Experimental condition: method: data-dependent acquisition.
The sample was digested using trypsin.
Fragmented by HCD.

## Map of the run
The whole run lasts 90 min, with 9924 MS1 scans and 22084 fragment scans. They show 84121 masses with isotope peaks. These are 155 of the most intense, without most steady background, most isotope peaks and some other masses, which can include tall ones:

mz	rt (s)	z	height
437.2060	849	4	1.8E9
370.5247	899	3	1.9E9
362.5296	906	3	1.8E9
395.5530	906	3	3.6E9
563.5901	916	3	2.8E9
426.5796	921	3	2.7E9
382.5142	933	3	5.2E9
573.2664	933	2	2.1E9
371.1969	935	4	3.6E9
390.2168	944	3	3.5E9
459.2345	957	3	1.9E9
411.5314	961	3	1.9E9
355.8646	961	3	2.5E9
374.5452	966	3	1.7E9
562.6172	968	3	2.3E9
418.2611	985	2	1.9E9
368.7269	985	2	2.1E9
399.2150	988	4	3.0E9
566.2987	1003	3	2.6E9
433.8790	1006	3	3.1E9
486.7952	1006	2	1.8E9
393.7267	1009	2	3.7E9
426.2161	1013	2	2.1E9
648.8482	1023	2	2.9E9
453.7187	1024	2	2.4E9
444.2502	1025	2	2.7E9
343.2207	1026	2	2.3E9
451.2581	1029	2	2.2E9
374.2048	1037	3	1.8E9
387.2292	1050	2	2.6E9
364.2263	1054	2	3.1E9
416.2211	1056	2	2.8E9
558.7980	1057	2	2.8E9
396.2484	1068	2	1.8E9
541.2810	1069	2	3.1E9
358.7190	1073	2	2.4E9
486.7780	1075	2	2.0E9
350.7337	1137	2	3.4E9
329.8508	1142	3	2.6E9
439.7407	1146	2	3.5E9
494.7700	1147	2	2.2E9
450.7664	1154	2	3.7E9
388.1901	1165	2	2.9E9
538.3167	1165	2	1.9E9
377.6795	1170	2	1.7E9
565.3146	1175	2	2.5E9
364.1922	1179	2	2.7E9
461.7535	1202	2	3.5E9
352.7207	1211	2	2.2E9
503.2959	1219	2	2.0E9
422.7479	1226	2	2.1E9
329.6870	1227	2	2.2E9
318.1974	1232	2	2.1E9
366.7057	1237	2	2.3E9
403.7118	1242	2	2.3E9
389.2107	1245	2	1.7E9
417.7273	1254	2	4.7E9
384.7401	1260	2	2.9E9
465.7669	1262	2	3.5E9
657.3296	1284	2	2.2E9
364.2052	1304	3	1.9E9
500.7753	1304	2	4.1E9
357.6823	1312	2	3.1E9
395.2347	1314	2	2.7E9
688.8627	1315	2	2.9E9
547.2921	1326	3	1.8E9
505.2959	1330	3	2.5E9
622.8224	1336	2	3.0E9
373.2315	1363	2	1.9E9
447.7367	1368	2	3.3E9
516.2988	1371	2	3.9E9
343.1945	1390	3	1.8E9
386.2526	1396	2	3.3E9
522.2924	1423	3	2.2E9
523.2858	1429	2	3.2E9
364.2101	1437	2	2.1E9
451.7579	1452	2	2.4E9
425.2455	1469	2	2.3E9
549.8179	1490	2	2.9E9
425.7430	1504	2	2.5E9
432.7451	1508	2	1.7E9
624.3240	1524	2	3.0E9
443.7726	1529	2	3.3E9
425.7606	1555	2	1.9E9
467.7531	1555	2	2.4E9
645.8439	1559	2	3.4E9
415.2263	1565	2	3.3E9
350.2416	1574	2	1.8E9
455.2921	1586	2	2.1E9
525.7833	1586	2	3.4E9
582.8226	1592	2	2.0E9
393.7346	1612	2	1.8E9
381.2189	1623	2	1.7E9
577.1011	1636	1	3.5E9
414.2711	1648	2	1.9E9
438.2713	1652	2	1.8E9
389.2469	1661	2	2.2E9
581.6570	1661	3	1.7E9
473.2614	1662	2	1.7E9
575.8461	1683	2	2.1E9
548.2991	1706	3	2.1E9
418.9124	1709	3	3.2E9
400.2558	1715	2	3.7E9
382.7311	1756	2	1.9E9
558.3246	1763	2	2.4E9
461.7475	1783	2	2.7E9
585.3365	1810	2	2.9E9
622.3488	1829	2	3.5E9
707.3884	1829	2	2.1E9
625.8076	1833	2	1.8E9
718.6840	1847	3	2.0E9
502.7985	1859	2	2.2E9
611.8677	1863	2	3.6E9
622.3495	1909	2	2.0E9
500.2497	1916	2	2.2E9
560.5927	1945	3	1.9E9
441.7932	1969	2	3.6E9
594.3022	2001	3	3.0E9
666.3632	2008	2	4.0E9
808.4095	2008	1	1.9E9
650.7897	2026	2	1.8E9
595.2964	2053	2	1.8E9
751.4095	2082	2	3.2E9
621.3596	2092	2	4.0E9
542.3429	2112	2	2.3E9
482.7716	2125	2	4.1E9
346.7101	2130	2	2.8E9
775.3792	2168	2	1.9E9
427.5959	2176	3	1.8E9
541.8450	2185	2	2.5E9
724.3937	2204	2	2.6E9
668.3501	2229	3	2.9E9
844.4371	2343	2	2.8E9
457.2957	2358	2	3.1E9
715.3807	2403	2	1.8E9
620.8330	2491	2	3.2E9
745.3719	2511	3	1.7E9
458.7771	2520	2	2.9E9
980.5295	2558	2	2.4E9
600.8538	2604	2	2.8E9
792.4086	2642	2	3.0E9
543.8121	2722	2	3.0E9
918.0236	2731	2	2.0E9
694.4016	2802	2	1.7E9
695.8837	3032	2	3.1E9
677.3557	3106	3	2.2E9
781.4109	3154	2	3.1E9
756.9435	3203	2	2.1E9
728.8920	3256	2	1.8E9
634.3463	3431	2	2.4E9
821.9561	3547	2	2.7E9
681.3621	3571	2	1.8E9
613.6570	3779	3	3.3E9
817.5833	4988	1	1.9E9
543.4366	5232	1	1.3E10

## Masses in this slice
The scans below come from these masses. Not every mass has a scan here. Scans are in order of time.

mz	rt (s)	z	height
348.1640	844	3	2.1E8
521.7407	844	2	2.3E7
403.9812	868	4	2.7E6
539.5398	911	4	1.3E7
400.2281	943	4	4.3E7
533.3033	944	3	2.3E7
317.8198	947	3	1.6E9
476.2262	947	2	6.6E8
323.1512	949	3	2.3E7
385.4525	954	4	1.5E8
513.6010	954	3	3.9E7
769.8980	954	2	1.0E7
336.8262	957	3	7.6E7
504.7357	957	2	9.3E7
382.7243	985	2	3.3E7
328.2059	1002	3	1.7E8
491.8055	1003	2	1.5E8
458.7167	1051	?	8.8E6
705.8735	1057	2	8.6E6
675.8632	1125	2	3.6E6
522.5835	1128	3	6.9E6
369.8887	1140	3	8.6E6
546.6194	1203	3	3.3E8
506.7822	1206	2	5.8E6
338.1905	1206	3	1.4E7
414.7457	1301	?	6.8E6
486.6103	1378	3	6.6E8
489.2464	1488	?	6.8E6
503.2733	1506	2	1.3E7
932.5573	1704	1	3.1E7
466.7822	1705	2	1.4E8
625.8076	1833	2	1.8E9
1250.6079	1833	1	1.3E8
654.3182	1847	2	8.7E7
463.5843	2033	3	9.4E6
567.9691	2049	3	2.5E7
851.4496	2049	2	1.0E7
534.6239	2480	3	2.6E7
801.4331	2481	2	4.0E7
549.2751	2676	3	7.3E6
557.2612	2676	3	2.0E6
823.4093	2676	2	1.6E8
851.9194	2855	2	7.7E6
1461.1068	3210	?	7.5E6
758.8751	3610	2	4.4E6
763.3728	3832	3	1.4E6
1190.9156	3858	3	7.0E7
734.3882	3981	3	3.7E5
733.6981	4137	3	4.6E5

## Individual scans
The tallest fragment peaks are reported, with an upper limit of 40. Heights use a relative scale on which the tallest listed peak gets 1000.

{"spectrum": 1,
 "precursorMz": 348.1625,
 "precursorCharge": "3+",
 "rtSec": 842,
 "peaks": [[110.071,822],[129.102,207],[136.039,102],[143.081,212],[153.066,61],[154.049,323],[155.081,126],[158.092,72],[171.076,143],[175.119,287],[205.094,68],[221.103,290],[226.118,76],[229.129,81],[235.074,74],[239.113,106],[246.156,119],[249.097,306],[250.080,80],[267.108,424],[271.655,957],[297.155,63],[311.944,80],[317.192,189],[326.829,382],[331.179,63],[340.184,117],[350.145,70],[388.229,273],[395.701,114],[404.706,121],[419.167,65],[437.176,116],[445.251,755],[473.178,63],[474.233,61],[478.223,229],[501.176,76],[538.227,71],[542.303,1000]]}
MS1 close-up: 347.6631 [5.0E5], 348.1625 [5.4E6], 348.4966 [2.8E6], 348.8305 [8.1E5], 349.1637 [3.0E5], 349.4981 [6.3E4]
Best hit: SM(+15.99)EHPGAAAR, probability 99%
Peak annotations: 110.071 -> immonium H | 143.081 -> int AA | 155.081 -> int PG | 158.092 -> y1-NH3 | 171.076 -> b2-CH4SO | 175.119 -> y1 | 226.118 -> int PGA | 229.129 -> y2-NH3 | 235.074 -> b2 | 239.113 -> int EH-CO | 246.156 -> y2 | 249.097 -> int EH-H2O | 267.108 -> int EH | 271.655 -> y6²⁺ | 297.155 -> int PGAA | 317.192 -> y3 | 326.829 -> prec-CH4SO³⁺ | 340.184 -> y7²⁺ | 388.229 -> y4 | 395.701 -> y8-H2O²⁺ | 404.706 -> y8²⁺ | 437.176 -> b4-CH4SO | 445.251 -> y5 | 473.178 -> a4 | 478.223 -> y9²⁺ | 501.176 -> b4 | 542.303 -> y6

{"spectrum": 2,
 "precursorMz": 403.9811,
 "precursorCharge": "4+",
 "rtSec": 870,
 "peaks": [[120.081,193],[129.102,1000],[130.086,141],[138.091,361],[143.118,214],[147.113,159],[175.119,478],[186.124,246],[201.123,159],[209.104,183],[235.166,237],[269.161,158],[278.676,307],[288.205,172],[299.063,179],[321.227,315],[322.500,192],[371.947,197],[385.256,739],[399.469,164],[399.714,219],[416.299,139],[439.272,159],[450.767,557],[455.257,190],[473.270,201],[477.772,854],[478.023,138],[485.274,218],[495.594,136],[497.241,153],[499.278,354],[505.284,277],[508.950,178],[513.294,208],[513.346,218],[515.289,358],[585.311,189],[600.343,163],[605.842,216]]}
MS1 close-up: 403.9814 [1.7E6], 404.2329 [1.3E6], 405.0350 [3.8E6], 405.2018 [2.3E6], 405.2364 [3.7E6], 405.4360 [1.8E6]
Best hit: (+57.02)-VEKAVESGDKKPLR, probability 55%; or VEK(+57.02)AVESGDKKPLR, probability 10%; or VE(+57.02)KAVESGDKKPLR, probability 5%; or something unlisted, probability 30%
Peak annotations for the leading candidate: 129.102 -> a1 | 175.119 -> y1 | 288.205 -> y2 | 321.227 -> y5²⁺ | 385.256 -> y3 | 450.767 -> y8²⁺ | 485.274 -> b4 | 515.289 -> y9²⁺ | 600.343 -> y11²⁺

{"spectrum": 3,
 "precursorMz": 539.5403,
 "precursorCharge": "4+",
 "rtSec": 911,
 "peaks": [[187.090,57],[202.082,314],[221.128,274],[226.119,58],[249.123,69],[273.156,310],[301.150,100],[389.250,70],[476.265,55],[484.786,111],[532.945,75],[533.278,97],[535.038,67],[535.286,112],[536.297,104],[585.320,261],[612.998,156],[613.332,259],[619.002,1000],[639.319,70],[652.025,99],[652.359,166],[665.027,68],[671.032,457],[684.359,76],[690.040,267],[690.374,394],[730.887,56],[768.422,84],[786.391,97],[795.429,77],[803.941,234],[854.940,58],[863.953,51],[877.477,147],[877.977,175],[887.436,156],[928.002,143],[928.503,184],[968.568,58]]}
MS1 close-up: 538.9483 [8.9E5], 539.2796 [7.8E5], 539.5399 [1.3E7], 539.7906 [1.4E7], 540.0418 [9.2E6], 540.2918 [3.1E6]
Best hit: SGGVTFAARPQDHSQKVNKK, probability 90%
Peak annotations: 202.082 -> b3 | 221.128 -> int TF-CO | 226.119 -> int PQ | 249.123 -> int TF | 273.156 -> a4 | 301.150 -> b4 | 389.250 -> y3 | 484.786 -> y8²⁺ | 535.038 -> prec-H2O⁴⁺ | 535.286 -> prec-NH3⁴⁺ | 536.297 -> y14³⁺ | 585.320 -> y15³⁺ | 619.002 -> y16³⁺ | 652.025 -> y17³⁺ | 652.359 -> y17³⁺ isotope | 671.032 -> y18³⁺ | 690.040 -> y19³⁺ | 690.374 -> y19³⁺ isotope | 768.422 -> y13²⁺ | 795.429 -> y14-NH3²⁺ | 803.941 -> y14²⁺ | 877.477 -> y15²⁺ | 877.977 -> y15²⁺ isotope | 928.002 -> y16²⁺ | 928.503 -> y16²⁺ isotope | 968.568 -> y8

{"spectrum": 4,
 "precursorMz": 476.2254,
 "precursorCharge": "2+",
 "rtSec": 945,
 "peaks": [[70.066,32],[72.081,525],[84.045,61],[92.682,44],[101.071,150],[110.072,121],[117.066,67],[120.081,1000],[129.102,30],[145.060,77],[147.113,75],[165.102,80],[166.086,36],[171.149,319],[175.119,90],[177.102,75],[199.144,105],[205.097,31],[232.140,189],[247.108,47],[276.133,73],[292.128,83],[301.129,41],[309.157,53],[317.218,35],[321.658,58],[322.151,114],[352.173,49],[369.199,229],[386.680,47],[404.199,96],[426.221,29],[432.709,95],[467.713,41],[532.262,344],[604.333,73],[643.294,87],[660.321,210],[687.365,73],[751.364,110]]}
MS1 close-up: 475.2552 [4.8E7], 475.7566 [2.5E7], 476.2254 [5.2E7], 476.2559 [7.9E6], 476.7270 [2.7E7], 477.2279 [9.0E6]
Best hit: SGFQYHGR, probability 99%
Peak annotations: 84.045 -> immonium Q-NH3 | 101.071 -> immonium Q | 110.072 -> immonium H | 117.066 -> a2 | 120.081 -> immonium F | 145.060 -> b2 | 175.119 -> y1 | 177.102 -> int GF-CO | 205.097 -> int GF | 232.140 -> y2 | 276.133 -> int FQ | 292.128 -> b3 | 301.129 -> int YH | 322.151 -> y5-NH3²⁺ | 352.173 -> y3-NH3 | 369.199 -> y3 | 404.199 -> y6²⁺ | 432.709 -> y7²⁺ | 467.713 -> prec-NH3²⁺ | 532.262 -> y4 | 643.294 -> y5-NH3 | 660.321 -> y5

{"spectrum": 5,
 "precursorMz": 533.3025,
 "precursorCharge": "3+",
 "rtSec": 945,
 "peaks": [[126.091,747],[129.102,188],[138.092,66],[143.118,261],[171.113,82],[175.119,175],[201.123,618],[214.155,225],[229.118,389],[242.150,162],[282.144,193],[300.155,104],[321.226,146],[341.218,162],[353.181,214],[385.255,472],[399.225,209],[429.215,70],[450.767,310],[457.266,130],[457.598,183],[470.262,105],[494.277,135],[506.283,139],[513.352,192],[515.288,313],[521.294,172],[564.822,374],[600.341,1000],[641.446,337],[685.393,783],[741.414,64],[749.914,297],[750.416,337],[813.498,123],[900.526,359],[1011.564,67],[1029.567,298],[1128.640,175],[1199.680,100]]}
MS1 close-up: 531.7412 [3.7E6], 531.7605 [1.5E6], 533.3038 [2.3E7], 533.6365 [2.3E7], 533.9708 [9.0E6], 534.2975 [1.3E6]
Best hit: VEK(+42.01)AVESGDKKPLR, probability 90%
Peak annotations: 126.091 -> immonium K(ac)-NH3 | 143.118 -> immonium K(ac) | 171.113 -> int AV | 175.119 -> y1 | 201.123 -> a2 | 214.155 -> int K(+42.01)A-CO | 229.118 -> b2 | 242.150 -> int K(+42.01)A | 282.144 -> int EK(+42.01)-H2O | 300.155 -> int EK(+42.01) | 321.226 -> y5²⁺ | 341.218 -> int K(+42.01)AV | 385.255 -> y3 | 399.225 -> b3 | 450.767 -> y8²⁺ | 457.266 -> y12³⁺ | 457.598 -> y12³⁺ isotope | 470.262 -> b4 | 506.283 -> y9-H2O²⁺ | 513.352 -> y4 | 515.288 -> y9²⁺ | 564.822 -> y10²⁺ | 600.341 -> y11²⁺ | 641.446 -> y5 | 685.393 -> y12²⁺ | 749.914 -> y13²⁺ | 750.416 -> y13²⁺ isotope | 813.498 -> y7 | 900.526 -> y8 | 1011.564 -> y9-H2O | 1029.567 -> y9 | 1128.640 -> y10 | 1199.680 -> y11

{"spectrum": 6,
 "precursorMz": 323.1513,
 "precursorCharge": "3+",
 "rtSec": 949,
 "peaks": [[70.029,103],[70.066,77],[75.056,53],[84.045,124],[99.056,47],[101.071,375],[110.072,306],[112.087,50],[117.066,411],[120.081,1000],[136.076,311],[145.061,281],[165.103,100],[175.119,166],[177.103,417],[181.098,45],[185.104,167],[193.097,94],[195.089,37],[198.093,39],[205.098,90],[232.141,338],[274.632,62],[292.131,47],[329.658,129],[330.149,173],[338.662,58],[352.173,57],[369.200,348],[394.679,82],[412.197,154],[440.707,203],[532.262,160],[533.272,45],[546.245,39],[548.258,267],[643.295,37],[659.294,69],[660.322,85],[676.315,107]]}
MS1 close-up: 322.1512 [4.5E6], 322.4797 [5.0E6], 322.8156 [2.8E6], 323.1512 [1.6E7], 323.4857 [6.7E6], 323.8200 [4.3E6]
Best hit: no confident match

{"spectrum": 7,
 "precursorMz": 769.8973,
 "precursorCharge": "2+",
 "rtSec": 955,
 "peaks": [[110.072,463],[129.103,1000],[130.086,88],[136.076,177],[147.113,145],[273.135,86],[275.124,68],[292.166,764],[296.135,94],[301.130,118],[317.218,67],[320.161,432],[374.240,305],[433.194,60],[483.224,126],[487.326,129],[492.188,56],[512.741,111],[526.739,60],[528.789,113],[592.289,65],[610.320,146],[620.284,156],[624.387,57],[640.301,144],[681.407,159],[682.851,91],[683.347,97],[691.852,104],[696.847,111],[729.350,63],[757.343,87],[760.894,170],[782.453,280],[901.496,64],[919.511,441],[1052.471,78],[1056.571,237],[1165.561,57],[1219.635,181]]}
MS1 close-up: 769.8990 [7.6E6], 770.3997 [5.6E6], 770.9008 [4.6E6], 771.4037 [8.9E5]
Best hit: (+57.02)-VYYHHTGHIGGIK, probability 90%
Peak annotations: 110.072 -> immonium H | 129.103 -> a1 | 130.086 -> y1-NH3 | 136.076 -> immonium Y | 147.113 -> y1 | 273.135 -> int YH-CO | 275.124 -> int HH | 292.166 -> a2 | 296.135 -> int HTG | 301.130 -> int YH | 317.218 -> y3 | 320.161 -> b2 | 374.240 -> y4 | 433.194 -> int HHTG | 483.224 -> b3 | 487.326 -> y5 | 526.739 -> b8²⁺ | 528.789 -> y10²⁺ | 592.289 -> a4 | 610.320 -> y11²⁺ | 620.284 -> b4 | 624.387 -> y6 | 640.301 -> b11²⁺ | 681.407 -> y7 | 682.851 -> y12-H2O²⁺ | 683.347 -> y12-H2O²⁺ isotope | 691.852 -> y12²⁺ | 696.847 -> b12²⁺ | 729.350 -> a5 | 757.343 -> b5 | 760.894 -> prec-H2O²⁺ | 782.453 -> y8 | 901.496 -> y9-H2O | 919.511 -> y9 | 1052.471 -> b8 | 1056.571 -> y10 | 1165.561 -> b9 | 1219.635 -> y11

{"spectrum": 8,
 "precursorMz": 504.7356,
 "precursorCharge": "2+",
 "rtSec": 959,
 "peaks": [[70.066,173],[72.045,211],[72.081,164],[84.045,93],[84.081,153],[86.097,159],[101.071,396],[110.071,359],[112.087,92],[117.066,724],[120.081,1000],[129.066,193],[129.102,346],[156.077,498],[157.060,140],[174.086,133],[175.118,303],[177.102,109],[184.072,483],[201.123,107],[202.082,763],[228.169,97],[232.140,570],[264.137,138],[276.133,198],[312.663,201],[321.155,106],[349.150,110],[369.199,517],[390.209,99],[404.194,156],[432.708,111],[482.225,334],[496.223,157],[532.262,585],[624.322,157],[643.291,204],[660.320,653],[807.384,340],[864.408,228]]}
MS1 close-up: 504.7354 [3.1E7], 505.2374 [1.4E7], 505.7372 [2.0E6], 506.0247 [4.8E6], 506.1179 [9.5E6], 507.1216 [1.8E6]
Relative to scan 4, the neutral mass is about 57.02 Da heavier. Recurring here: that scan's y1, y2, y3, y4, y5, y6²⁺ and y7²⁺. Shifted by that mass: that scan's b2 to 202.082, b3 to 349.150.
Best hit: (+57.02)-SGFQYHGR, probability 90%
Peak annotations: 84.045 -> immonium Q-NH3 | 101.071 -> immonium Q | 110.071 -> immonium H | 112.087 -> immonium R-NH3 | 117.066 -> a1 | 120.081 -> immonium F | 174.086 -> a2 | 175.118 -> y1 | 184.072 -> b2-H2O | 202.082 -> b2 | 232.140 -> y2 | 276.133 -> int FQ | 321.155 -> a3 | 349.150 -> b3 | 369.199 -> y3 | 404.194 -> y6²⁺ | 432.708 -> y7²⁺ | 496.223 -> prec-NH3²⁺ | 532.262 -> y4 | 643.291 -> y5-NH3 | 660.320 -> y5 | 807.384 -> y6 | 864.408 -> y7

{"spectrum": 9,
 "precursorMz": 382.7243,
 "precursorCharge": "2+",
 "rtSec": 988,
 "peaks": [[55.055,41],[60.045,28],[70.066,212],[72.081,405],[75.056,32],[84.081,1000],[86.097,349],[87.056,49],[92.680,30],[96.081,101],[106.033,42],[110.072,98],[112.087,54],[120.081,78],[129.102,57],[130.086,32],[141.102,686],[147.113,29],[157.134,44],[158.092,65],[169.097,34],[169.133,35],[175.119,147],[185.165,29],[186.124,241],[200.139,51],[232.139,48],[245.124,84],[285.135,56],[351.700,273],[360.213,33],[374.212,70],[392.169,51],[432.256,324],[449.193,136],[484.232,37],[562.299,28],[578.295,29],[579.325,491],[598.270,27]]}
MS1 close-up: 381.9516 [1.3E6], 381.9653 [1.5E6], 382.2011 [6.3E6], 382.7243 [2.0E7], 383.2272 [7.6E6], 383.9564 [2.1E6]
Best hit: GKFGLSR, probability 90%
Peak annotations: 60.045 -> immonium S | 84.081 -> immonium K-NH3 | 86.097 -> immonium L/I | 112.087 -> immonium R-NH3 | 120.081 -> immonium F | 158.092 -> y1-NH3 | 169.097 -> b2-NH3 | 175.119 -> y1 | 186.124 -> b2 | 245.124 -> y2-NH3 | 374.212 -> prec-NH3²⁺ | 432.256 -> y4 | 562.299 -> y5-NH3 | 579.325 -> y5

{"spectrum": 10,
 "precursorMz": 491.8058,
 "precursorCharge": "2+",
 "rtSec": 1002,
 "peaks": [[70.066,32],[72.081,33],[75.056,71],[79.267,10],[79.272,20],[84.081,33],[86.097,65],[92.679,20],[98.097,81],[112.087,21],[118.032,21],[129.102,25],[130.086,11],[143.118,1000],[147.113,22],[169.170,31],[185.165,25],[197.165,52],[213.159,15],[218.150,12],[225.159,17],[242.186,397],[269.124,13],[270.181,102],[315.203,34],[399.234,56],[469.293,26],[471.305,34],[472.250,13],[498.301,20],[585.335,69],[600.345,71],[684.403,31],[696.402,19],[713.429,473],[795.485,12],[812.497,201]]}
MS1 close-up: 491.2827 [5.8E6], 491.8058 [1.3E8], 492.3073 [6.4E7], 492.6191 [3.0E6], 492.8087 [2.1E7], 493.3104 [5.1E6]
Best hit: (+57.02)-IVIERPAK, probability 85%; or something unlisted, probability 15%
Peak annotations: 70.066 -> immonium P | 72.081 -> immonium V | 84.081 -> immonium K-NH3 | 86.097 -> immonium L/I | 112.087 -> immonium R-NH3 | 129.102 -> y1-H2O | 130.086 -> y1-NH3 | 143.118 -> a1 | 147.113 -> y1 | 185.165 -> int VI-CO | 213.159 -> int VI | 218.150 -> y2 | 242.186 -> a2 | 270.181 -> b2 | 315.203 -> y3 | 399.234 -> int IER | 471.305 -> y4 | 498.301 -> int VIER | 600.345 -> y5 | 696.402 -> y6-NH3 | 713.429 -> y6 | 812.497 -> y7

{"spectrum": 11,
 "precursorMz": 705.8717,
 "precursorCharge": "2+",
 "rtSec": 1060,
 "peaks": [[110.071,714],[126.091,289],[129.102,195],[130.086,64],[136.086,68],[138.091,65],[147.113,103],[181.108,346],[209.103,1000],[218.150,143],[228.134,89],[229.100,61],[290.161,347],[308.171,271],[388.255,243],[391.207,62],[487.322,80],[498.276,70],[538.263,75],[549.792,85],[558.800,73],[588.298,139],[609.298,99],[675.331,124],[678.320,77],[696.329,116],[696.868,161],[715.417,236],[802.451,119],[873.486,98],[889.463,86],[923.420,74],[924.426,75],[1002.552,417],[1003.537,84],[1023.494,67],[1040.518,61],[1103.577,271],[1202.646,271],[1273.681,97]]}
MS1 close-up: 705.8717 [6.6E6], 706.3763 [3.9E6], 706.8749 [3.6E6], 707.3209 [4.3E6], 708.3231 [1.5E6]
Best hit: HAVTEASPMVK(+42.01)AK, probability 90%
Peak annotations: 110.071 -> immonium H | 126.091 -> immonium K(ac)-NH3 | 129.102 -> y1-H2O | 130.086 -> y1-NH3 | 147.113 -> y1 | 181.108 -> a2 | 209.103 -> b2 | 218.150 -> y2 | 229.100 -> int PM | 290.161 -> b3-H2O | 308.171 -> b3 | 388.255 -> y3 | 391.207 -> b4-H2O | 487.322 -> y4 | 498.276 -> int PMVK(+42.01) | 538.263 -> b5 | 588.298 -> b11-H2O²⁺ | 609.298 -> b6 | 678.320 -> b7-H2O | 696.329 -> b7 | 696.868 -> prec-H2O²⁺ | 715.417 -> y6 | 802.451 -> y7 | 873.486 -> y8 | 924.426 -> b9 | 1023.494 -> b10 | 1103.577 -> y10 | 1202.646 -> y11 | 1273.681 -> y12

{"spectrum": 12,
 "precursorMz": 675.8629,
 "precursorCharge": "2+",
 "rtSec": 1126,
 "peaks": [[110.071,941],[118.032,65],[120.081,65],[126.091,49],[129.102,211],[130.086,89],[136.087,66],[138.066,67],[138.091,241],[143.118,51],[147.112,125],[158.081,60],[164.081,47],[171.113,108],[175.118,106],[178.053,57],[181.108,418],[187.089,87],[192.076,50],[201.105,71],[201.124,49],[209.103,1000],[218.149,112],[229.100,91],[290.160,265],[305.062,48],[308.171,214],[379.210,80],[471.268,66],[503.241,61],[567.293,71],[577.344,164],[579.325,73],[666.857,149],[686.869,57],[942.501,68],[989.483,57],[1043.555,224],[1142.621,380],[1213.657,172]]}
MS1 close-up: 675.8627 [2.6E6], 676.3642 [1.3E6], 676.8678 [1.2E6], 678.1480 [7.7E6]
Relative to scan 11, this peptide measures about 60.02 Da lighter. The peaks in common include that scan's b2, b3, y1 and y2. Shifted by that mass: that scan's y10 to 1043.555, y11 to 1142.621, y12 to 1213.657.
Best hit: HAVTE(-18.01)ASPMVKAK, probability 55%; or HAVTEAS(-18.01)PMVKAK, probability 20%; or HAVT(-18.01)EASPMVKAK, probability 10%; or something unlisted, probability 15%
Peak annotations for the leading candidate: 110.071 -> immonium H | 129.102 -> y1-H2O | 130.086 -> y1-NH3 | 143.118 -> int AV-CO | 147.112 -> y1 | 171.113 -> int AV | 181.108 -> a2 | 201.105 -> int PM-CO | 201.124 -> y2-NH3 | 209.103 -> b2 | 218.149 -> y2 | 229.100 -> int PM | 290.160 -> b3-H2O | 308.171 -> b3 | 503.241 -> b10²⁺ | 567.293 -> b11²⁺ | 666.857 -> prec-H2O²⁺ | 942.501 -> y9 | 1043.555 -> y10 | 1142.621 -> y11 | 1213.657 -> y12

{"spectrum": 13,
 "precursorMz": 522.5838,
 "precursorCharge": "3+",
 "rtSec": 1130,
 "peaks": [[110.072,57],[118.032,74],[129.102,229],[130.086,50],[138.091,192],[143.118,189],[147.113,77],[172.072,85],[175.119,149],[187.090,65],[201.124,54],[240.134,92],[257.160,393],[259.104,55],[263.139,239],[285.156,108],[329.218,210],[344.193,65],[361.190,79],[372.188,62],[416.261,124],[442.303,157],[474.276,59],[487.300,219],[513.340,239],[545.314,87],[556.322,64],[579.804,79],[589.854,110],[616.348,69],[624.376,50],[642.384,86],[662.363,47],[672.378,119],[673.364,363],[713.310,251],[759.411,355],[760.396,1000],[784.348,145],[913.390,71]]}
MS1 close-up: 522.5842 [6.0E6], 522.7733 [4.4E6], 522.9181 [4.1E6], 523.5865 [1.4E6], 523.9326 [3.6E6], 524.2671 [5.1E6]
Best hit: unidentified

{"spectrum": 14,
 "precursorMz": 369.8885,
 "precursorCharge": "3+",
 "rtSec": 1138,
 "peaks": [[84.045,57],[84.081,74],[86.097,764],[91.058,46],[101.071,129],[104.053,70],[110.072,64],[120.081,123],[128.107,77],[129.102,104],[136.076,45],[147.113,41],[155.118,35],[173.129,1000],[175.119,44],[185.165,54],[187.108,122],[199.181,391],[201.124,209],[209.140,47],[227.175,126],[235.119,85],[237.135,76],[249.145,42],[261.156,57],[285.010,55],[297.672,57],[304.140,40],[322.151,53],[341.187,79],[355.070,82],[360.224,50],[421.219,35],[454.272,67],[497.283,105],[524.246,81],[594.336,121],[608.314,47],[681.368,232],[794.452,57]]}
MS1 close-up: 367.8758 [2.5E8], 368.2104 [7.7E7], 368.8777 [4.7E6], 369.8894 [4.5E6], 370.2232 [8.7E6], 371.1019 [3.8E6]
Best hit: TVLISPHVNK, probability 99%
Peak annotations: 84.081 -> immonium K-NH3 | 86.097 -> immonium L/I | 110.072 -> immonium H | 129.102 -> y1-H2O | 147.113 -> y1 | 173.129 -> a2 | 199.181 -> int LI-CO | 201.124 -> b2 | 209.140 -> int HV-CO | 227.175 -> int LI | 235.119 -> int PH | 237.135 -> int HV | 249.145 -> y4²⁺ | 261.156 -> y2 | 297.672 -> y5²⁺ | 304.140 -> int SPH-H2O | 322.151 -> int SPH | 341.187 -> y6²⁺ | 360.224 -> y3 | 421.219 -> int SPHV | 454.272 -> y8²⁺ | 497.283 -> y4 | 594.336 -> y5 | 681.368 -> y6 | 794.452 -> y7

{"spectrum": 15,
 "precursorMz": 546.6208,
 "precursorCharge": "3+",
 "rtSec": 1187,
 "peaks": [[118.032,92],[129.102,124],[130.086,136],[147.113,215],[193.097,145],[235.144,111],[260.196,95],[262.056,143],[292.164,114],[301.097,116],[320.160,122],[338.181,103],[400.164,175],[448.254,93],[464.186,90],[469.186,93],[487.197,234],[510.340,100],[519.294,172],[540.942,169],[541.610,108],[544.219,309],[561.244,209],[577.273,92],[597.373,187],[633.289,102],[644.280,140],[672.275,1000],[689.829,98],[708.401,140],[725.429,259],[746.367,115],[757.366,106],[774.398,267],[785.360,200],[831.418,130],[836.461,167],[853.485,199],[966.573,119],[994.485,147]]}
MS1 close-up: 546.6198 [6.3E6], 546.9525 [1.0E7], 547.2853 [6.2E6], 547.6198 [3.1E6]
Best hit: M(+15.99)QAAS(-18.01)GQLQQSHLLK, probability 70%; or something unlisted, probability 30%
Peak annotations: 129.102 -> y1-H2O | 130.086 -> y1-NH3 | 147.113 -> y1 | 260.196 -> y2 | 338.181 -> int SHL | 400.164 -> b4-H2O | 469.186 -> b5-H2O | 487.197 -> b5 | 510.340 -> y4 | 540.942 -> prec-NH3³⁺ | 544.219 -> b6 | 597.373 -> y5 | 633.289 -> b12²⁺ | 644.280 -> a7 | 672.275 -> b7 | 689.829 -> b13²⁺ | 708.401 -> y6-NH3 | 725.429 -> y6 | 746.367 -> b14²⁺ | 757.366 -> a8 | 785.360 -> b8 | 836.461 -> y7-NH3 | 853.485 -> y7 | 966.573 -> y8

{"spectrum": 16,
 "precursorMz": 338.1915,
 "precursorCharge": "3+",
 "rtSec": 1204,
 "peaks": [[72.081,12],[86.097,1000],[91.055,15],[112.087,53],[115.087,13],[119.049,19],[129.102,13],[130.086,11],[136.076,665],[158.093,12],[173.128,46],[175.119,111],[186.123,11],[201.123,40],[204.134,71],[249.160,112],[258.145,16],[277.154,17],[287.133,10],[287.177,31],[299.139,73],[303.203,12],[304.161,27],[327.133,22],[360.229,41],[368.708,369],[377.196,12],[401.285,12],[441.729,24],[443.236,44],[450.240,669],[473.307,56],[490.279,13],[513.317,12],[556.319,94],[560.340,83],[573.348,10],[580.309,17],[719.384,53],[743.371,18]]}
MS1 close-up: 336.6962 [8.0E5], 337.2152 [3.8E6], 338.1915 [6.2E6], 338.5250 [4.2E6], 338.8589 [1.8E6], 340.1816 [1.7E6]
Best hit: LYYLRER, probability 99%
Peak annotations: 86.097 -> immonium L/I | 112.087 -> immonium R-NH3 | 136.076 -> immonium Y | 158.093 -> y1-NH3 | 175.119 -> y1 | 249.160 -> a2 | 277.154 -> b2 | 287.133 -> y2-NH3 | 287.177 -> y4²⁺ | 299.139 -> int YY-CO | 304.161 -> y2 | 327.133 -> int YY | 368.708 -> y5²⁺ | 441.729 -> y6-NH3²⁺ | 443.236 -> y3-NH3 | 450.240 -> y6²⁺ | 556.319 -> y4-NH3 | 573.348 -> y4 | 719.384 -> y5-NH3

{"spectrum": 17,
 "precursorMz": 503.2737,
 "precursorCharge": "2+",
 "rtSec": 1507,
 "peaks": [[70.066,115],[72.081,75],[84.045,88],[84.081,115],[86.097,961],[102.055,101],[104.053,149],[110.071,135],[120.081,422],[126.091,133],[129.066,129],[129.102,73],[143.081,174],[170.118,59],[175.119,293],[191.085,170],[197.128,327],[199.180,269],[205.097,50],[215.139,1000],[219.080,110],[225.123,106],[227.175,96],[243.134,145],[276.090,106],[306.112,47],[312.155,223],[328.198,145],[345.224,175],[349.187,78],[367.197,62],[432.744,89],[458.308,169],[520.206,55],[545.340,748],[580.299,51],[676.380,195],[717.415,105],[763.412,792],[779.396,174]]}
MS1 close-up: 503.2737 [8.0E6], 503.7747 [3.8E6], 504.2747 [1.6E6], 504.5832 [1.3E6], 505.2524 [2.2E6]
Best hit: EISMSIK(+42.01)R, probability 90%
Peak annotations: 84.045 -> immonium E-H2O | 86.097 -> immonium L/I | 102.055 -> a1 | 104.053 -> immonium M | 126.091 -> immonium K(ac)-NH3 | 175.119 -> y1 | 191.085 -> int SM-CO | 215.139 -> a2 | 219.080 -> int SM | 225.123 -> b2-H2O | 243.134 -> b2 | 306.112 -> int SMS | 312.155 -> b3-H2O | 328.198 -> y2-NH3 | 345.224 -> y2 | 458.308 -> y3 | 545.340 -> y4 | 676.380 -> y5 | 763.412 -> y6

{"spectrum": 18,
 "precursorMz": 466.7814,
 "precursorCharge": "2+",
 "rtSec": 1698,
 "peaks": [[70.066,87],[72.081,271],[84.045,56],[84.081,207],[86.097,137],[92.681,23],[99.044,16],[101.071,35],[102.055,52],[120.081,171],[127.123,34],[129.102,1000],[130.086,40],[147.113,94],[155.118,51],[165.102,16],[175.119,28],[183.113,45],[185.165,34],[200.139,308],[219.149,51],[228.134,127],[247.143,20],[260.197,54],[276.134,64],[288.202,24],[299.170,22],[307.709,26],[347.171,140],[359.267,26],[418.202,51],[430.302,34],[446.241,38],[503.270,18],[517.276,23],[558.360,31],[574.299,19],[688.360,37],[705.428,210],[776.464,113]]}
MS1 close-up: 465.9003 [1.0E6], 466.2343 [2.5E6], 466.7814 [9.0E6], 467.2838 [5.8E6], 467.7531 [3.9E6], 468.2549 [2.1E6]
Best hit: (+57.02)-VAFQAVIK, probability 85%; or something unlisted, probability 15%
Peak annotations: 72.081 -> immonium V | 84.045 -> immonium Q-NH3 | 84.081 -> immonium K-NH3 | 86.097 -> immonium L/I | 101.071 -> immonium Q | 120.081 -> immonium F | 129.102 -> a1 | 130.086 -> y1-NH3 | 147.113 -> y1 | 200.139 -> a2 | 228.134 -> b2 | 260.197 -> y2 | 276.134 -> int FQ | 299.170 -> int QAV | 347.171 -> int AFQ | 359.267 -> y3 | 430.302 -> y4 | 446.241 -> int FQAV | 558.360 -> y5 | 574.299 -> b5 | 705.428 -> y6 | 776.464 -> y7

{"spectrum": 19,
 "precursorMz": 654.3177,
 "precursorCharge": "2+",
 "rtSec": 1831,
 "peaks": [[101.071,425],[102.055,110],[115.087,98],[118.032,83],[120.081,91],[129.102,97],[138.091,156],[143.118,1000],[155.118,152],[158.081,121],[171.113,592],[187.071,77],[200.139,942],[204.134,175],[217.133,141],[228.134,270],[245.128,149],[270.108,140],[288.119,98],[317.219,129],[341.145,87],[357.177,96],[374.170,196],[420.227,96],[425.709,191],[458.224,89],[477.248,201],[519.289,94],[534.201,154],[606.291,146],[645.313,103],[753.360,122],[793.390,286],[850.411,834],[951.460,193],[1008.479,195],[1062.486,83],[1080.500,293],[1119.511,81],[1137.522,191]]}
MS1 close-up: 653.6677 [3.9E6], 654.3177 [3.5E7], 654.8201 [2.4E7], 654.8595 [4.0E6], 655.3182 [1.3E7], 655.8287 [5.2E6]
Best hit: no reliable match

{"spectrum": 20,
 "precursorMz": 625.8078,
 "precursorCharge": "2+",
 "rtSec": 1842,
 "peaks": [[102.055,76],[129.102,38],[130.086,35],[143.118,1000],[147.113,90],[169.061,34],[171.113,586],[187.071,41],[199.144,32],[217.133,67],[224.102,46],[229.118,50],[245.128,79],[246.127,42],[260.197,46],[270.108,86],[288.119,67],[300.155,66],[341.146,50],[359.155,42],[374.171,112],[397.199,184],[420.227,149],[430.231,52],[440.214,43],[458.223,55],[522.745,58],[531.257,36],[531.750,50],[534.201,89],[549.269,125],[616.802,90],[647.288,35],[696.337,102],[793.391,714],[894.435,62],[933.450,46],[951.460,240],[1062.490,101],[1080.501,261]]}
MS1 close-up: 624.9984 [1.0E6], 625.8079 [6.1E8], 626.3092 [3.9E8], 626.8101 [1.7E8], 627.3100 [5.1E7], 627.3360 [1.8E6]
Best hit: AVEGTPFEC(+57.02)LK, probability 99%
Peak annotations: 102.055 -> immonium E | 129.102 -> y1-H2O | 130.086 -> y1-NH3 | 143.118 -> a2 | 147.113 -> y1 | 169.061 -> int EG-H2O | 171.113 -> b2 | 187.071 -> int EG | 217.133 -> int PF-CO | 229.118 -> int VE | 245.128 -> int PF | 260.197 -> y2 | 270.108 -> int EGT-H2O | 288.119 -> int EGT | 300.155 -> b3 | 374.171 -> int PFE | 397.199 -> y6²⁺ | 420.227 -> y3 | 430.231 -> a5 | 440.214 -> b5-H2O | 458.223 -> b5 | 531.257 -> y4-H2O | 531.750 -> y9-H2O²⁺ | 534.201 -> int PFEC(+57.02) | 549.269 -> y4 | 616.802 -> prec-H2O²⁺ | 647.288 -> int PFEC(+57.02)L | 696.337 -> y5 | 793.391 -> y6 | 894.435 -> y7 | 933.450 -> y8-H2O | 951.460 -> y8 | 1062.490 -> y9-H2O | 1080.501 -> y9

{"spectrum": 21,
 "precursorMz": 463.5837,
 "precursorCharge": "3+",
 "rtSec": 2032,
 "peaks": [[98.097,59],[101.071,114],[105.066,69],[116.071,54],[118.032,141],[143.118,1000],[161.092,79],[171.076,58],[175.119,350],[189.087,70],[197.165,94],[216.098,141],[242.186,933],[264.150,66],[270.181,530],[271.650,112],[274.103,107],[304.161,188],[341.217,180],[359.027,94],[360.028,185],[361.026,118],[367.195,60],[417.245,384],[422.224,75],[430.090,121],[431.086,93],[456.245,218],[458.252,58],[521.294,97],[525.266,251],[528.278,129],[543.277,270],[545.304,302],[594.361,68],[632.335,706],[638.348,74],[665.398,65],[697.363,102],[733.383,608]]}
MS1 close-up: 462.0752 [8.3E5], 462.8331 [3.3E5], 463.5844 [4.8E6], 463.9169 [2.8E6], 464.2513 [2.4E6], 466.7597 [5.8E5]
Best hit: (+57.02)-LVADSITSQLER, probability 75%; or something unlisted, probability 25%
Peak annotations: 101.071 -> immonium Q | 143.118 -> a1 | 161.092 -> int TS-CO | 171.076 -> int TS-H2O | 175.119 -> y1 | 189.087 -> int TS | 216.098 -> int SQ | 242.186 -> a2 | 264.150 -> y4-H2O²⁺ | 270.181 -> b2 | 274.103 -> int ADS | 304.161 -> y2 | 341.217 -> b3 | 367.195 -> y6²⁺ | 417.245 -> y3 | 456.245 -> b4 | 458.252 -> y8-H2O²⁺ | 525.266 -> b5-H2O | 528.278 -> y4-NH3 | 543.277 -> b5 | 545.304 -> y4 | 632.335 -> y5 | 638.348 -> b6-H2O | 733.383 -> y6

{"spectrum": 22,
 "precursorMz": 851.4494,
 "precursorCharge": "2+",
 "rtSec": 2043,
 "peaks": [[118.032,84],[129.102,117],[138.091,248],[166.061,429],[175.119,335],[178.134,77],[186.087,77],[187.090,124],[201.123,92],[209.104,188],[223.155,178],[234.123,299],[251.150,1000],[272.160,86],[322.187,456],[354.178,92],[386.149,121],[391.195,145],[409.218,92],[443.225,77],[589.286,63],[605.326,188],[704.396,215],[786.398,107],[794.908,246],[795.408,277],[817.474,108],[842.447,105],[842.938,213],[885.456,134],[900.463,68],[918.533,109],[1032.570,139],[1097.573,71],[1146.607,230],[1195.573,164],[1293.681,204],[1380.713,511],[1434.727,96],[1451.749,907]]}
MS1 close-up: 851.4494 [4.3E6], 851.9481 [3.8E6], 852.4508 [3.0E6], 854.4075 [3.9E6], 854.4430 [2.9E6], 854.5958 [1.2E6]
Best hit: IHASFNNTIVTITDR, probability 99%
Peak annotations: 175.119 -> y1 | 201.123 -> int VT | 209.104 -> int HA | 223.155 -> a2 | 251.150 -> b2 | 322.187 -> b3 | 391.195 -> y3 | 409.218 -> b4 | 443.225 -> int NNTI | 605.326 -> y5 | 704.396 -> y6 | 786.398 -> y14-NH3²⁺ | 794.908 -> y14²⁺ | 795.408 -> y14²⁺ isotope | 817.474 -> y7 | 842.447 -> prec-H2O²⁺ | 842.938 -> prec-NH3²⁺ | 918.533 -> y8 | 1032.570 -> y9 | 1097.573 -> b10 | 1146.607 -> y10 | 1293.681 -> y11 | 1380.713 -> y12 | 1434.727 -> y13-NH3 | 1451.749 -> y13

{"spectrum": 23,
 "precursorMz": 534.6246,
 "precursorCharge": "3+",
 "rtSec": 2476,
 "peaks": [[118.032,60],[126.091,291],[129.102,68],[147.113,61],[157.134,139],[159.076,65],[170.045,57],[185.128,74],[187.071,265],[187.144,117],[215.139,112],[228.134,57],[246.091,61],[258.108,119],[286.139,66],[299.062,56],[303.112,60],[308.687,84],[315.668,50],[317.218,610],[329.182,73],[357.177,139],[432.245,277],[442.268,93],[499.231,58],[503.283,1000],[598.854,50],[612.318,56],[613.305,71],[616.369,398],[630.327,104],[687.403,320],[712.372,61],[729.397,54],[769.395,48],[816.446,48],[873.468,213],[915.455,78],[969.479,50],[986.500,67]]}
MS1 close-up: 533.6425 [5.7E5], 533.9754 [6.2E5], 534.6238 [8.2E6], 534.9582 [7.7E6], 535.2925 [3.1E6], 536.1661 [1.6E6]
Best hit: ITLNMGVGEAIADK(+42.01)K, probability 90%
Peak annotations: 126.091 -> immonium K(ac)-NH3 | 129.102 -> y1-H2O | 147.113 -> y1 | 157.134 -> int AI-CO | 159.076 -> int GE-CO | 185.128 -> int AI | 187.071 -> int GE | 187.144 -> a2 | 215.139 -> b2 | 228.134 -> int LN | 246.091 -> int NM | 258.108 -> int GEA | 286.139 -> int DK(+42.01) | 303.112 -> int NMG | 308.687 -> y5²⁺ | 317.218 -> y2 | 329.182 -> int TLN | 357.177 -> int ADK(+42.01) | 432.245 -> y3 | 442.268 -> b4 | 503.283 -> y4 | 612.318 -> b6-H2O | 613.305 -> b6-NH3 | 616.369 -> y5 | 630.327 -> b6 | 687.403 -> y6 | 712.372 -> b7-NH3 | 729.397 -> b7 | 769.395 -> b8-NH3 | 816.446 -> y7 | 873.468 -> y8 | 915.455 -> b9 | 969.479 -> b10-NH3 | 986.500 -> b10

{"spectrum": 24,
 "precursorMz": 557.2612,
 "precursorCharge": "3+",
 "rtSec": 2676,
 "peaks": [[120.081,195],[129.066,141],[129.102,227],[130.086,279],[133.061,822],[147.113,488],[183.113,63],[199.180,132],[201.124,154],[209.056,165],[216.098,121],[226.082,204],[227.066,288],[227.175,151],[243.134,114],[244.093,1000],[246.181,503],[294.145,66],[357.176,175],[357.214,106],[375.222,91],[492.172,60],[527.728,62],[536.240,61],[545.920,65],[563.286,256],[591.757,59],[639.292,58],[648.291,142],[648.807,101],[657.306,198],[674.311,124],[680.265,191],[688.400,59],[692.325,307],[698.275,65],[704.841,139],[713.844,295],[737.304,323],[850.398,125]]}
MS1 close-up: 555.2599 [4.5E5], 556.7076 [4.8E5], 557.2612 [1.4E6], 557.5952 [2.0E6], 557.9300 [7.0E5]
Best hit: DQLLENLQEGMEVK + an aluminium ion in place of three protons (+23.958 Da) (site open), probability 90%
Peak annotations: 129.102 -> y1-H2O | 130.086 -> y1-NH3 | 147.113 -> y1 | 199.180 -> int LL-CO | 216.098 -> a2 | 226.082 -> b2-H2O | 227.066 -> b2-NH3 | 227.175 -> int LL | 244.093 -> b2 | 246.181 -> y2 | 357.176 -> b3 | 357.214 -> y3-H2O | 375.222 -> y3 | 563.286 -> y5 | 591.757 -> y10-H2O²⁺ | 648.291 -> y11-H2O²⁺ | 657.306 -> y11²⁺ | 674.311 -> y6-H2O | 692.325 -> y6 | 704.841 -> y12-H2O²⁺ | 713.844 -> y12²⁺ | 737.304 -> b6

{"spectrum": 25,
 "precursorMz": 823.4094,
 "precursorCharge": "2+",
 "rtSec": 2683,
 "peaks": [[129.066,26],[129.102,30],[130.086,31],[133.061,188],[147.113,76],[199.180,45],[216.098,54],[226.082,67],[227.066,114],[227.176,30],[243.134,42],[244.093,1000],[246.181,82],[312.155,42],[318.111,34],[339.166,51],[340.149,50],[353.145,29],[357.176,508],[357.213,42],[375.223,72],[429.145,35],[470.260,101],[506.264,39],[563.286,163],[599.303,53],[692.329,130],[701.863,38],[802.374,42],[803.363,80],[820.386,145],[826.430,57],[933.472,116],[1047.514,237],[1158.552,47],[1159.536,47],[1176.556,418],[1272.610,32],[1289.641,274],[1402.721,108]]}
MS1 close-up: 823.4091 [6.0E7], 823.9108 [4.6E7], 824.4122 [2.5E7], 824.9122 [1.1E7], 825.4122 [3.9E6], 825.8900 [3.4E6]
Compared with scan 24, this peptide measures about 23.96 Da lighter. Recurring here: scan 24's b2, b3, y1, y2, y3, y5 and y6. Moved by the same mass, divided by the ion's charge: scan 24's y12²⁺ to 701.863.
Best hit: DQLLENLQEGMEVK, probability 99%
Peak annotations: 129.102 -> y1-H2O | 130.086 -> y1-NH3 | 147.113 -> y1 | 199.180 -> int LL-CO | 216.098 -> a2 | 226.082 -> b2-H2O | 227.066 -> b2-NH3 | 227.176 -> int LL | 243.134 -> int LE | 244.093 -> b2 | 246.181 -> y2 | 318.111 -> int EGM | 339.166 -> b3-H2O | 340.149 -> b3-NH3 | 357.176 -> b3 | 357.213 -> y3-H2O | 375.223 -> y3 | 470.260 -> b4 | 506.264 -> y4 | 563.286 -> y5 | 599.303 -> b5 | 692.329 -> y6 | 701.863 -> y12²⁺ | 802.374 -> y7-H2O | 803.363 -> y7-NH3 | 820.386 -> y7 | 826.430 -> b7 | 933.472 -> y8 | 1047.514 -> y9 | 1158.552 -> y10-H2O | 1159.536 -> y10-NH3 | 1176.556 -> y10 | 1272.610 -> y11-NH3 | 1289.641 -> y11 | 1402.721 -> y12

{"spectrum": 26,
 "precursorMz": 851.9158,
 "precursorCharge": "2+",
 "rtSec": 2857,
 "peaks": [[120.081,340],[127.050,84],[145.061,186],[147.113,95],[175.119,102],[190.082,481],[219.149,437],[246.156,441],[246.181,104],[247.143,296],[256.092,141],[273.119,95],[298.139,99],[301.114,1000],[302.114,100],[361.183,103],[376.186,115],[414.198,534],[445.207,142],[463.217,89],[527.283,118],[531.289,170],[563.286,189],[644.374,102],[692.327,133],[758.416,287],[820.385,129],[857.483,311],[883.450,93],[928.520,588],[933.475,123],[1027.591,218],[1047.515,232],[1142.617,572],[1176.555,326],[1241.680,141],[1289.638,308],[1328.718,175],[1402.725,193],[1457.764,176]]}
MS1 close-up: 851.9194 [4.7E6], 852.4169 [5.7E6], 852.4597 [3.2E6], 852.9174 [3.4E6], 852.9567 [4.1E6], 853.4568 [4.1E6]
Compared with scan 25, the neutral mass is about 57.01 Da heavier. Shared peaks include that scan's y5, y6, y7, y8, y9, y10, y11 and y12. Shifted by that mass: scan 25's b2 to 301.114, b3 to 414.198, b4 to 527.283, b7 to 883.450.
Best hit: (+57.02)-DQLLENLQEGMEVK, probability 60%; or D(+57.02)QLLENLQEGMEVK, probability 15%; or something unlisted, probability 25%
Peak annotations for the leading candidate: 145.061 -> a1 | 147.113 -> y1 | 246.181 -> y2 | 273.119 -> a2 | 301.114 -> b2 | 414.198 -> b3 | 527.283 -> b4 | 563.286 -> y5 | 692.327 -> y6 | 820.385 -> y7 | 883.450 -> b7 | 933.475 -> y8 | 1047.515 -> y9 | 1176.555 -> y10 | 1289.638 -> y11 | 1402.725 -> y12

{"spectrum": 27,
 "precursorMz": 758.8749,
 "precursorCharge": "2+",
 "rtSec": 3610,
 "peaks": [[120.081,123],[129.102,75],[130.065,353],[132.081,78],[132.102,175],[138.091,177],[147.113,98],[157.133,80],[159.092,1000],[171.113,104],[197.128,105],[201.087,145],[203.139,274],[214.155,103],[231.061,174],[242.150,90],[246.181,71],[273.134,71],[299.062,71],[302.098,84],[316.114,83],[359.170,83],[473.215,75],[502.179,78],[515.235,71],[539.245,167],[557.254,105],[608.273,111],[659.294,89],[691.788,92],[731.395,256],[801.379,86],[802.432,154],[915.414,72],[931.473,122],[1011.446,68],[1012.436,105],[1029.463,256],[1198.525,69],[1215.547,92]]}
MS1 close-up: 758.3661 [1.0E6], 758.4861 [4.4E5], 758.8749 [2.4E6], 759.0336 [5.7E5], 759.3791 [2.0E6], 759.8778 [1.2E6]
Best hit: QLAEDPFNNWVAL, probability 99%
Peak annotations: 120.081 -> immonium F | 132.102 -> y1 | 159.092 -> immonium W | 171.113 -> int VA | 201.087 -> int AE | 203.139 -> y2 | 214.155 -> a2 | 242.150 -> b2 | 316.114 -> int AED | 359.170 -> int PFN | 473.215 -> int PFNN | 539.245 -> b5-H2O | 557.254 -> b5 | 659.294 -> int PFNNW | 801.379 -> b7 | 915.414 -> b8 | 1011.446 -> b9-H2O | 1012.436 -> b9-NH3 | 1029.463 -> b9 | 1198.525 -> b10-NH3 | 1215.547 -> b10

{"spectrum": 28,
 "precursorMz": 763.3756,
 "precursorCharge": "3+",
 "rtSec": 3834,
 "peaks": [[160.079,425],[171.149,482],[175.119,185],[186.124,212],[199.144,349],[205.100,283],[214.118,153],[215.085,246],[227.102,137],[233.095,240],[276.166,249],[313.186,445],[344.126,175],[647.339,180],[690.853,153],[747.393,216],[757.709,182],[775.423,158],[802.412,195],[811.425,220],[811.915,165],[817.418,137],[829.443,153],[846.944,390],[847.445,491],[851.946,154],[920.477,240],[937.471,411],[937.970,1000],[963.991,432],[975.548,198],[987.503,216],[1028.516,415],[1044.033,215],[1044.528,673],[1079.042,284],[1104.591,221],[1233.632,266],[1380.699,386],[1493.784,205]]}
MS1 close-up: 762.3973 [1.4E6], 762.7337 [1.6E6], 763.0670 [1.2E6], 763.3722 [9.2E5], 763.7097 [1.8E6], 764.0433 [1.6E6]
Best hit: MTESFAQLFEESLKEIETR, probability 99%
Peak annotations: 175.119 -> y1 | 205.100 -> a2 | 215.085 -> b2-H2O | 233.095 -> b2 | 276.166 -> y2 | 313.186 -> int AQL | 344.126 -> b3-H2O | 647.339 -> y5 | 690.853 -> y11²⁺ | 747.393 -> y12²⁺ | 775.423 -> y6 | 802.412 -> y13-H2O²⁺ | 811.425 -> y13²⁺ | 846.944 -> y14²⁺ | 847.445 -> y14²⁺ isotope | 920.477 -> y15²⁺ | 963.991 -> y16²⁺ | 975.548 -> y8 | 1028.516 -> y17²⁺ | 1079.042 -> y18²⁺ | 1104.591 -> y9 | 1233.632 -> y10 | 1380.699 -> y11 | 1493.784 -> y12

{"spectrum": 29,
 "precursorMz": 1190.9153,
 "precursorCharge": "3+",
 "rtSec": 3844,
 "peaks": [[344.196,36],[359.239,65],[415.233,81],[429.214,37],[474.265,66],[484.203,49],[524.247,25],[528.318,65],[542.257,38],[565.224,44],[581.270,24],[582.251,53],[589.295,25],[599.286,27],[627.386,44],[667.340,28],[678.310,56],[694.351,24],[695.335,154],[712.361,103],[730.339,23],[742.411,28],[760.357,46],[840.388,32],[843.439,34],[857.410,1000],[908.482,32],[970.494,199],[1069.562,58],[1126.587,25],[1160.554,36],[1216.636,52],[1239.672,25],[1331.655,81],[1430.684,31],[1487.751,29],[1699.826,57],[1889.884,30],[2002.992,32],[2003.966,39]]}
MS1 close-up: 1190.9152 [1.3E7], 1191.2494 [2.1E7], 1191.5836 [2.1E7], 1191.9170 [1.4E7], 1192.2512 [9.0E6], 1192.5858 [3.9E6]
Best hit: EANNLGIPVFAIVDTN(+0.98)SDPDGVDFVIPGNDDAIR, probability 70%; or EANNLGIPVFAIVDTNSDPDGVDFVIPGNDDAIR at M+1, probability 25%
Peak annotations for the leading candidate: 344.196 -> int PVF | 359.239 -> y3 | 415.233 -> int PVFA | 474.265 -> y4 | 484.203 -> int PDGVD | 524.247 -> b5-H2O | 528.318 -> int PVFAI | 542.257 -> b5 | 581.270 -> b6-H2O | 582.251 -> b6-NH3 | 589.295 -> y5 | 627.386 -> int PVFAIV | 694.351 -> b7-H2O | 695.335 -> b7-NH3 | 712.361 -> b7 | 760.357 -> y7 | 840.388 -> y8-NH3 | 857.410 -> y8 | 908.482 -> b9 | 970.494 -> y9 | 1069.562 -> y10 | 1126.587 -> b11 | 1216.636 -> y11 | 1239.672 -> b12 | 1331.655 -> y12 | 1487.751 -> y14 | 1699.826 -> y16

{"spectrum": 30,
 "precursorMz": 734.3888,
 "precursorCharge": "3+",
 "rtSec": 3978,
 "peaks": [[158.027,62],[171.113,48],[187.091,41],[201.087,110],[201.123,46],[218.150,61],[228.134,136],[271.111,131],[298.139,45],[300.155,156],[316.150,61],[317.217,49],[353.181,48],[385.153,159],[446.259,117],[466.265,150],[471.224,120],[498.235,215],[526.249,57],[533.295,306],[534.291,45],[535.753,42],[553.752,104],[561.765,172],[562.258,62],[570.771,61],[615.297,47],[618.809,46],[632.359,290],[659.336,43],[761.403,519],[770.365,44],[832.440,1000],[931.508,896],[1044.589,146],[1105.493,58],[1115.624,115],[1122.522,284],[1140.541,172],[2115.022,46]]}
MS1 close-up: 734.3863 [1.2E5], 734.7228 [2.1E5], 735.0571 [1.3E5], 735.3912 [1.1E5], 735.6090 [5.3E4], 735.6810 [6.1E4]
Best hit: MALN(+0.98)LQDK(+42.01)QAIVAEVSEVAK at M+1, probability 60%; or MALNLQ(+0.98)DK(+42.01)QAIVAEVSEVAK at M+1, probability 15%; or MALNLQDK(+42.01)Q(+0.98)AIVAEVSEVAK at M+1, probability 10%
Peak annotations for the leading candidate: 171.113 -> int VA | 201.087 -> int AE | 201.123 -> y2-NH3 | 218.150 -> y2 | 298.139 -> int EVS-H2O | 300.155 -> int ALN(+0.98) | 316.150 -> int EVS | 317.217 -> y3 | 446.259 -> y4 | 466.265 -> y9²⁺ | 533.295 -> y5 | 632.359 -> y6 | 761.403 -> y7 | 832.440 -> y8 | 931.508 -> y9 | 1044.589 -> y10 | 1115.624 -> y11

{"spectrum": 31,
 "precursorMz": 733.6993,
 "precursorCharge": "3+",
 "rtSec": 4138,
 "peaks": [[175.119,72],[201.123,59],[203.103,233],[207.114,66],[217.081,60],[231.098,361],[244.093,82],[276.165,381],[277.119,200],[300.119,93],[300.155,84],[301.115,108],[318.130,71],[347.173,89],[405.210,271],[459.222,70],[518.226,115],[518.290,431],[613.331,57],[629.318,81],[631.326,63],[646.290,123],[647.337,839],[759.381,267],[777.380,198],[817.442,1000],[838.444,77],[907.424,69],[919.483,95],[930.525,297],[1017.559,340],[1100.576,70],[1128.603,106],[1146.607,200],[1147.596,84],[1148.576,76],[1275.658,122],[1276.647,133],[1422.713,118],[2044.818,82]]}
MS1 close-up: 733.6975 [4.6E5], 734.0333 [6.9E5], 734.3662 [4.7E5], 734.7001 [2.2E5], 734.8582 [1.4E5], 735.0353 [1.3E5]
Relative to scan 28, the neutral mass is about 89.03 Da lighter. The peaks in common include scan 28's y1, y2 and y5.
Best hit: TESFAQLFEESLK(+42.01)EIETR, probability 99%
Peak annotations: 175.119 -> y1 | 201.123 -> int SL | 203.103 -> a2 | 217.081 -> int ES | 231.098 -> b2 | 276.165 -> y2 | 277.119 -> int FE | 300.119 -> b3-H2O | 300.155 -> int K(+42.01)E | 318.130 -> b3 | 347.173 -> int FAQ | 405.210 -> y3 | 518.226 -> b5-H2O | 518.290 -> y4 | 646.290 -> b6-H2O | 647.337 -> y5 | 777.380 -> b7 | 817.442 -> y6 | 907.424 -> b8-NH3 | 930.525 -> y7 | 1017.559 -> y8 | 1146.607 -> y9 | 1422.713 -> y11

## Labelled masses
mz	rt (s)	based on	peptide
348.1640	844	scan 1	SM(+15.99)EHPGAAAR
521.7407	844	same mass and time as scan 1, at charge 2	SM(+15.99)EHPGAAAR
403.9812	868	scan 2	(+57.02)-VEKAVESGDKKPLR (uncertain)
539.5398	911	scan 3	SGGVTFAARPQDHSQKVNKK
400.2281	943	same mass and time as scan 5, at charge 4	VEK(+42.01)AVESGDKKPLR
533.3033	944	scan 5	VEK(+42.01)AVESGDKKPLR
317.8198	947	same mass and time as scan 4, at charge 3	SGFQYHGR
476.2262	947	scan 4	SGFQYHGR
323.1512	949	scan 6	unlabelled
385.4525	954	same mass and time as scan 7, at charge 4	(+57.02)-VYYHHTGHIGGIK
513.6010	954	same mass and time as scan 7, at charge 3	(+57.02)-VYYHHTGHIGGIK
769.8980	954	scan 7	(+57.02)-VYYHHTGHIGGIK
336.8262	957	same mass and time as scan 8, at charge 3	(+57.02)-SGFQYHGR
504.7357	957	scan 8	(+57.02)-SGFQYHGR
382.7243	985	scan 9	GKFGLSR
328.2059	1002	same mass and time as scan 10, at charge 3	(+57.02)-IVIERPAK
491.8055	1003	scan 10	(+57.02)-IVIERPAK
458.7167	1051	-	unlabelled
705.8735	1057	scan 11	HAVTEASPMVK(+42.01)AK
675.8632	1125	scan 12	HAVTE(-18.01)ASPMVKAK (site uncertain)
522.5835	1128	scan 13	unlabelled
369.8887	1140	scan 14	TVLISPHVNK
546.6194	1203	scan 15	M(+15.99)QAAS(-18.01)GQLQQSHLLK (uncertain)
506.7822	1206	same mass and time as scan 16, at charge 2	LYYLRER
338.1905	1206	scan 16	LYYLRER
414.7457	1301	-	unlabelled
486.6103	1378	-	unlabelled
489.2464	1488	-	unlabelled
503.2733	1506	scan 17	EISMSIK(+42.01)R
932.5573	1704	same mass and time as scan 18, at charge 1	(+57.02)-VAFQAVIK
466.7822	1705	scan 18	(+57.02)-VAFQAVIK
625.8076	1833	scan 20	AVEGTPFEC(+57.02)LK
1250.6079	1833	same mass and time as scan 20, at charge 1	AVEGTPFEC(+57.02)LK
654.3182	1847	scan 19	unlabelled
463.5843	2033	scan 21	(+57.02)-LVADSITSQLER (uncertain)
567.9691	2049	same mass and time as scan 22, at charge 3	IHASFNNTIVTITDR
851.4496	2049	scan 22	IHASFNNTIVTITDR
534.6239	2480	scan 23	ITLNMGVGEAIADK(+42.01)K
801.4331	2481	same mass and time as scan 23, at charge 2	ITLNMGVGEAIADK(+42.01)K
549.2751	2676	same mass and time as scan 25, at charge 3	DQLLENLQEGMEVK
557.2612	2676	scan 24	DQLLENLQEGMEVK with an aluminium ion in place of three protons (+23.958 Da); the site is not settled
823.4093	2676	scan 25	DQLLENLQEGMEVK
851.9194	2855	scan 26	(+57.02)-DQLLENLQEGMEVK (uncertain)
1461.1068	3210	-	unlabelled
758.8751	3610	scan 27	QLAEDPFNNWVAL
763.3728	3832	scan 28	MTESFAQLFEESLKEIETR
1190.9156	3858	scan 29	EANNLGIPVFAIVDTN(+0.98)SDPDGVDFVIPGNDDAIR (uncertain)
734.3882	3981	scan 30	MALN(+0.98)LQDK(+42.01)QAIVAEVSEVAK at M+1 (uncertain)
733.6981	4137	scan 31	TESFAQLFEESLK(+42.01)EIETR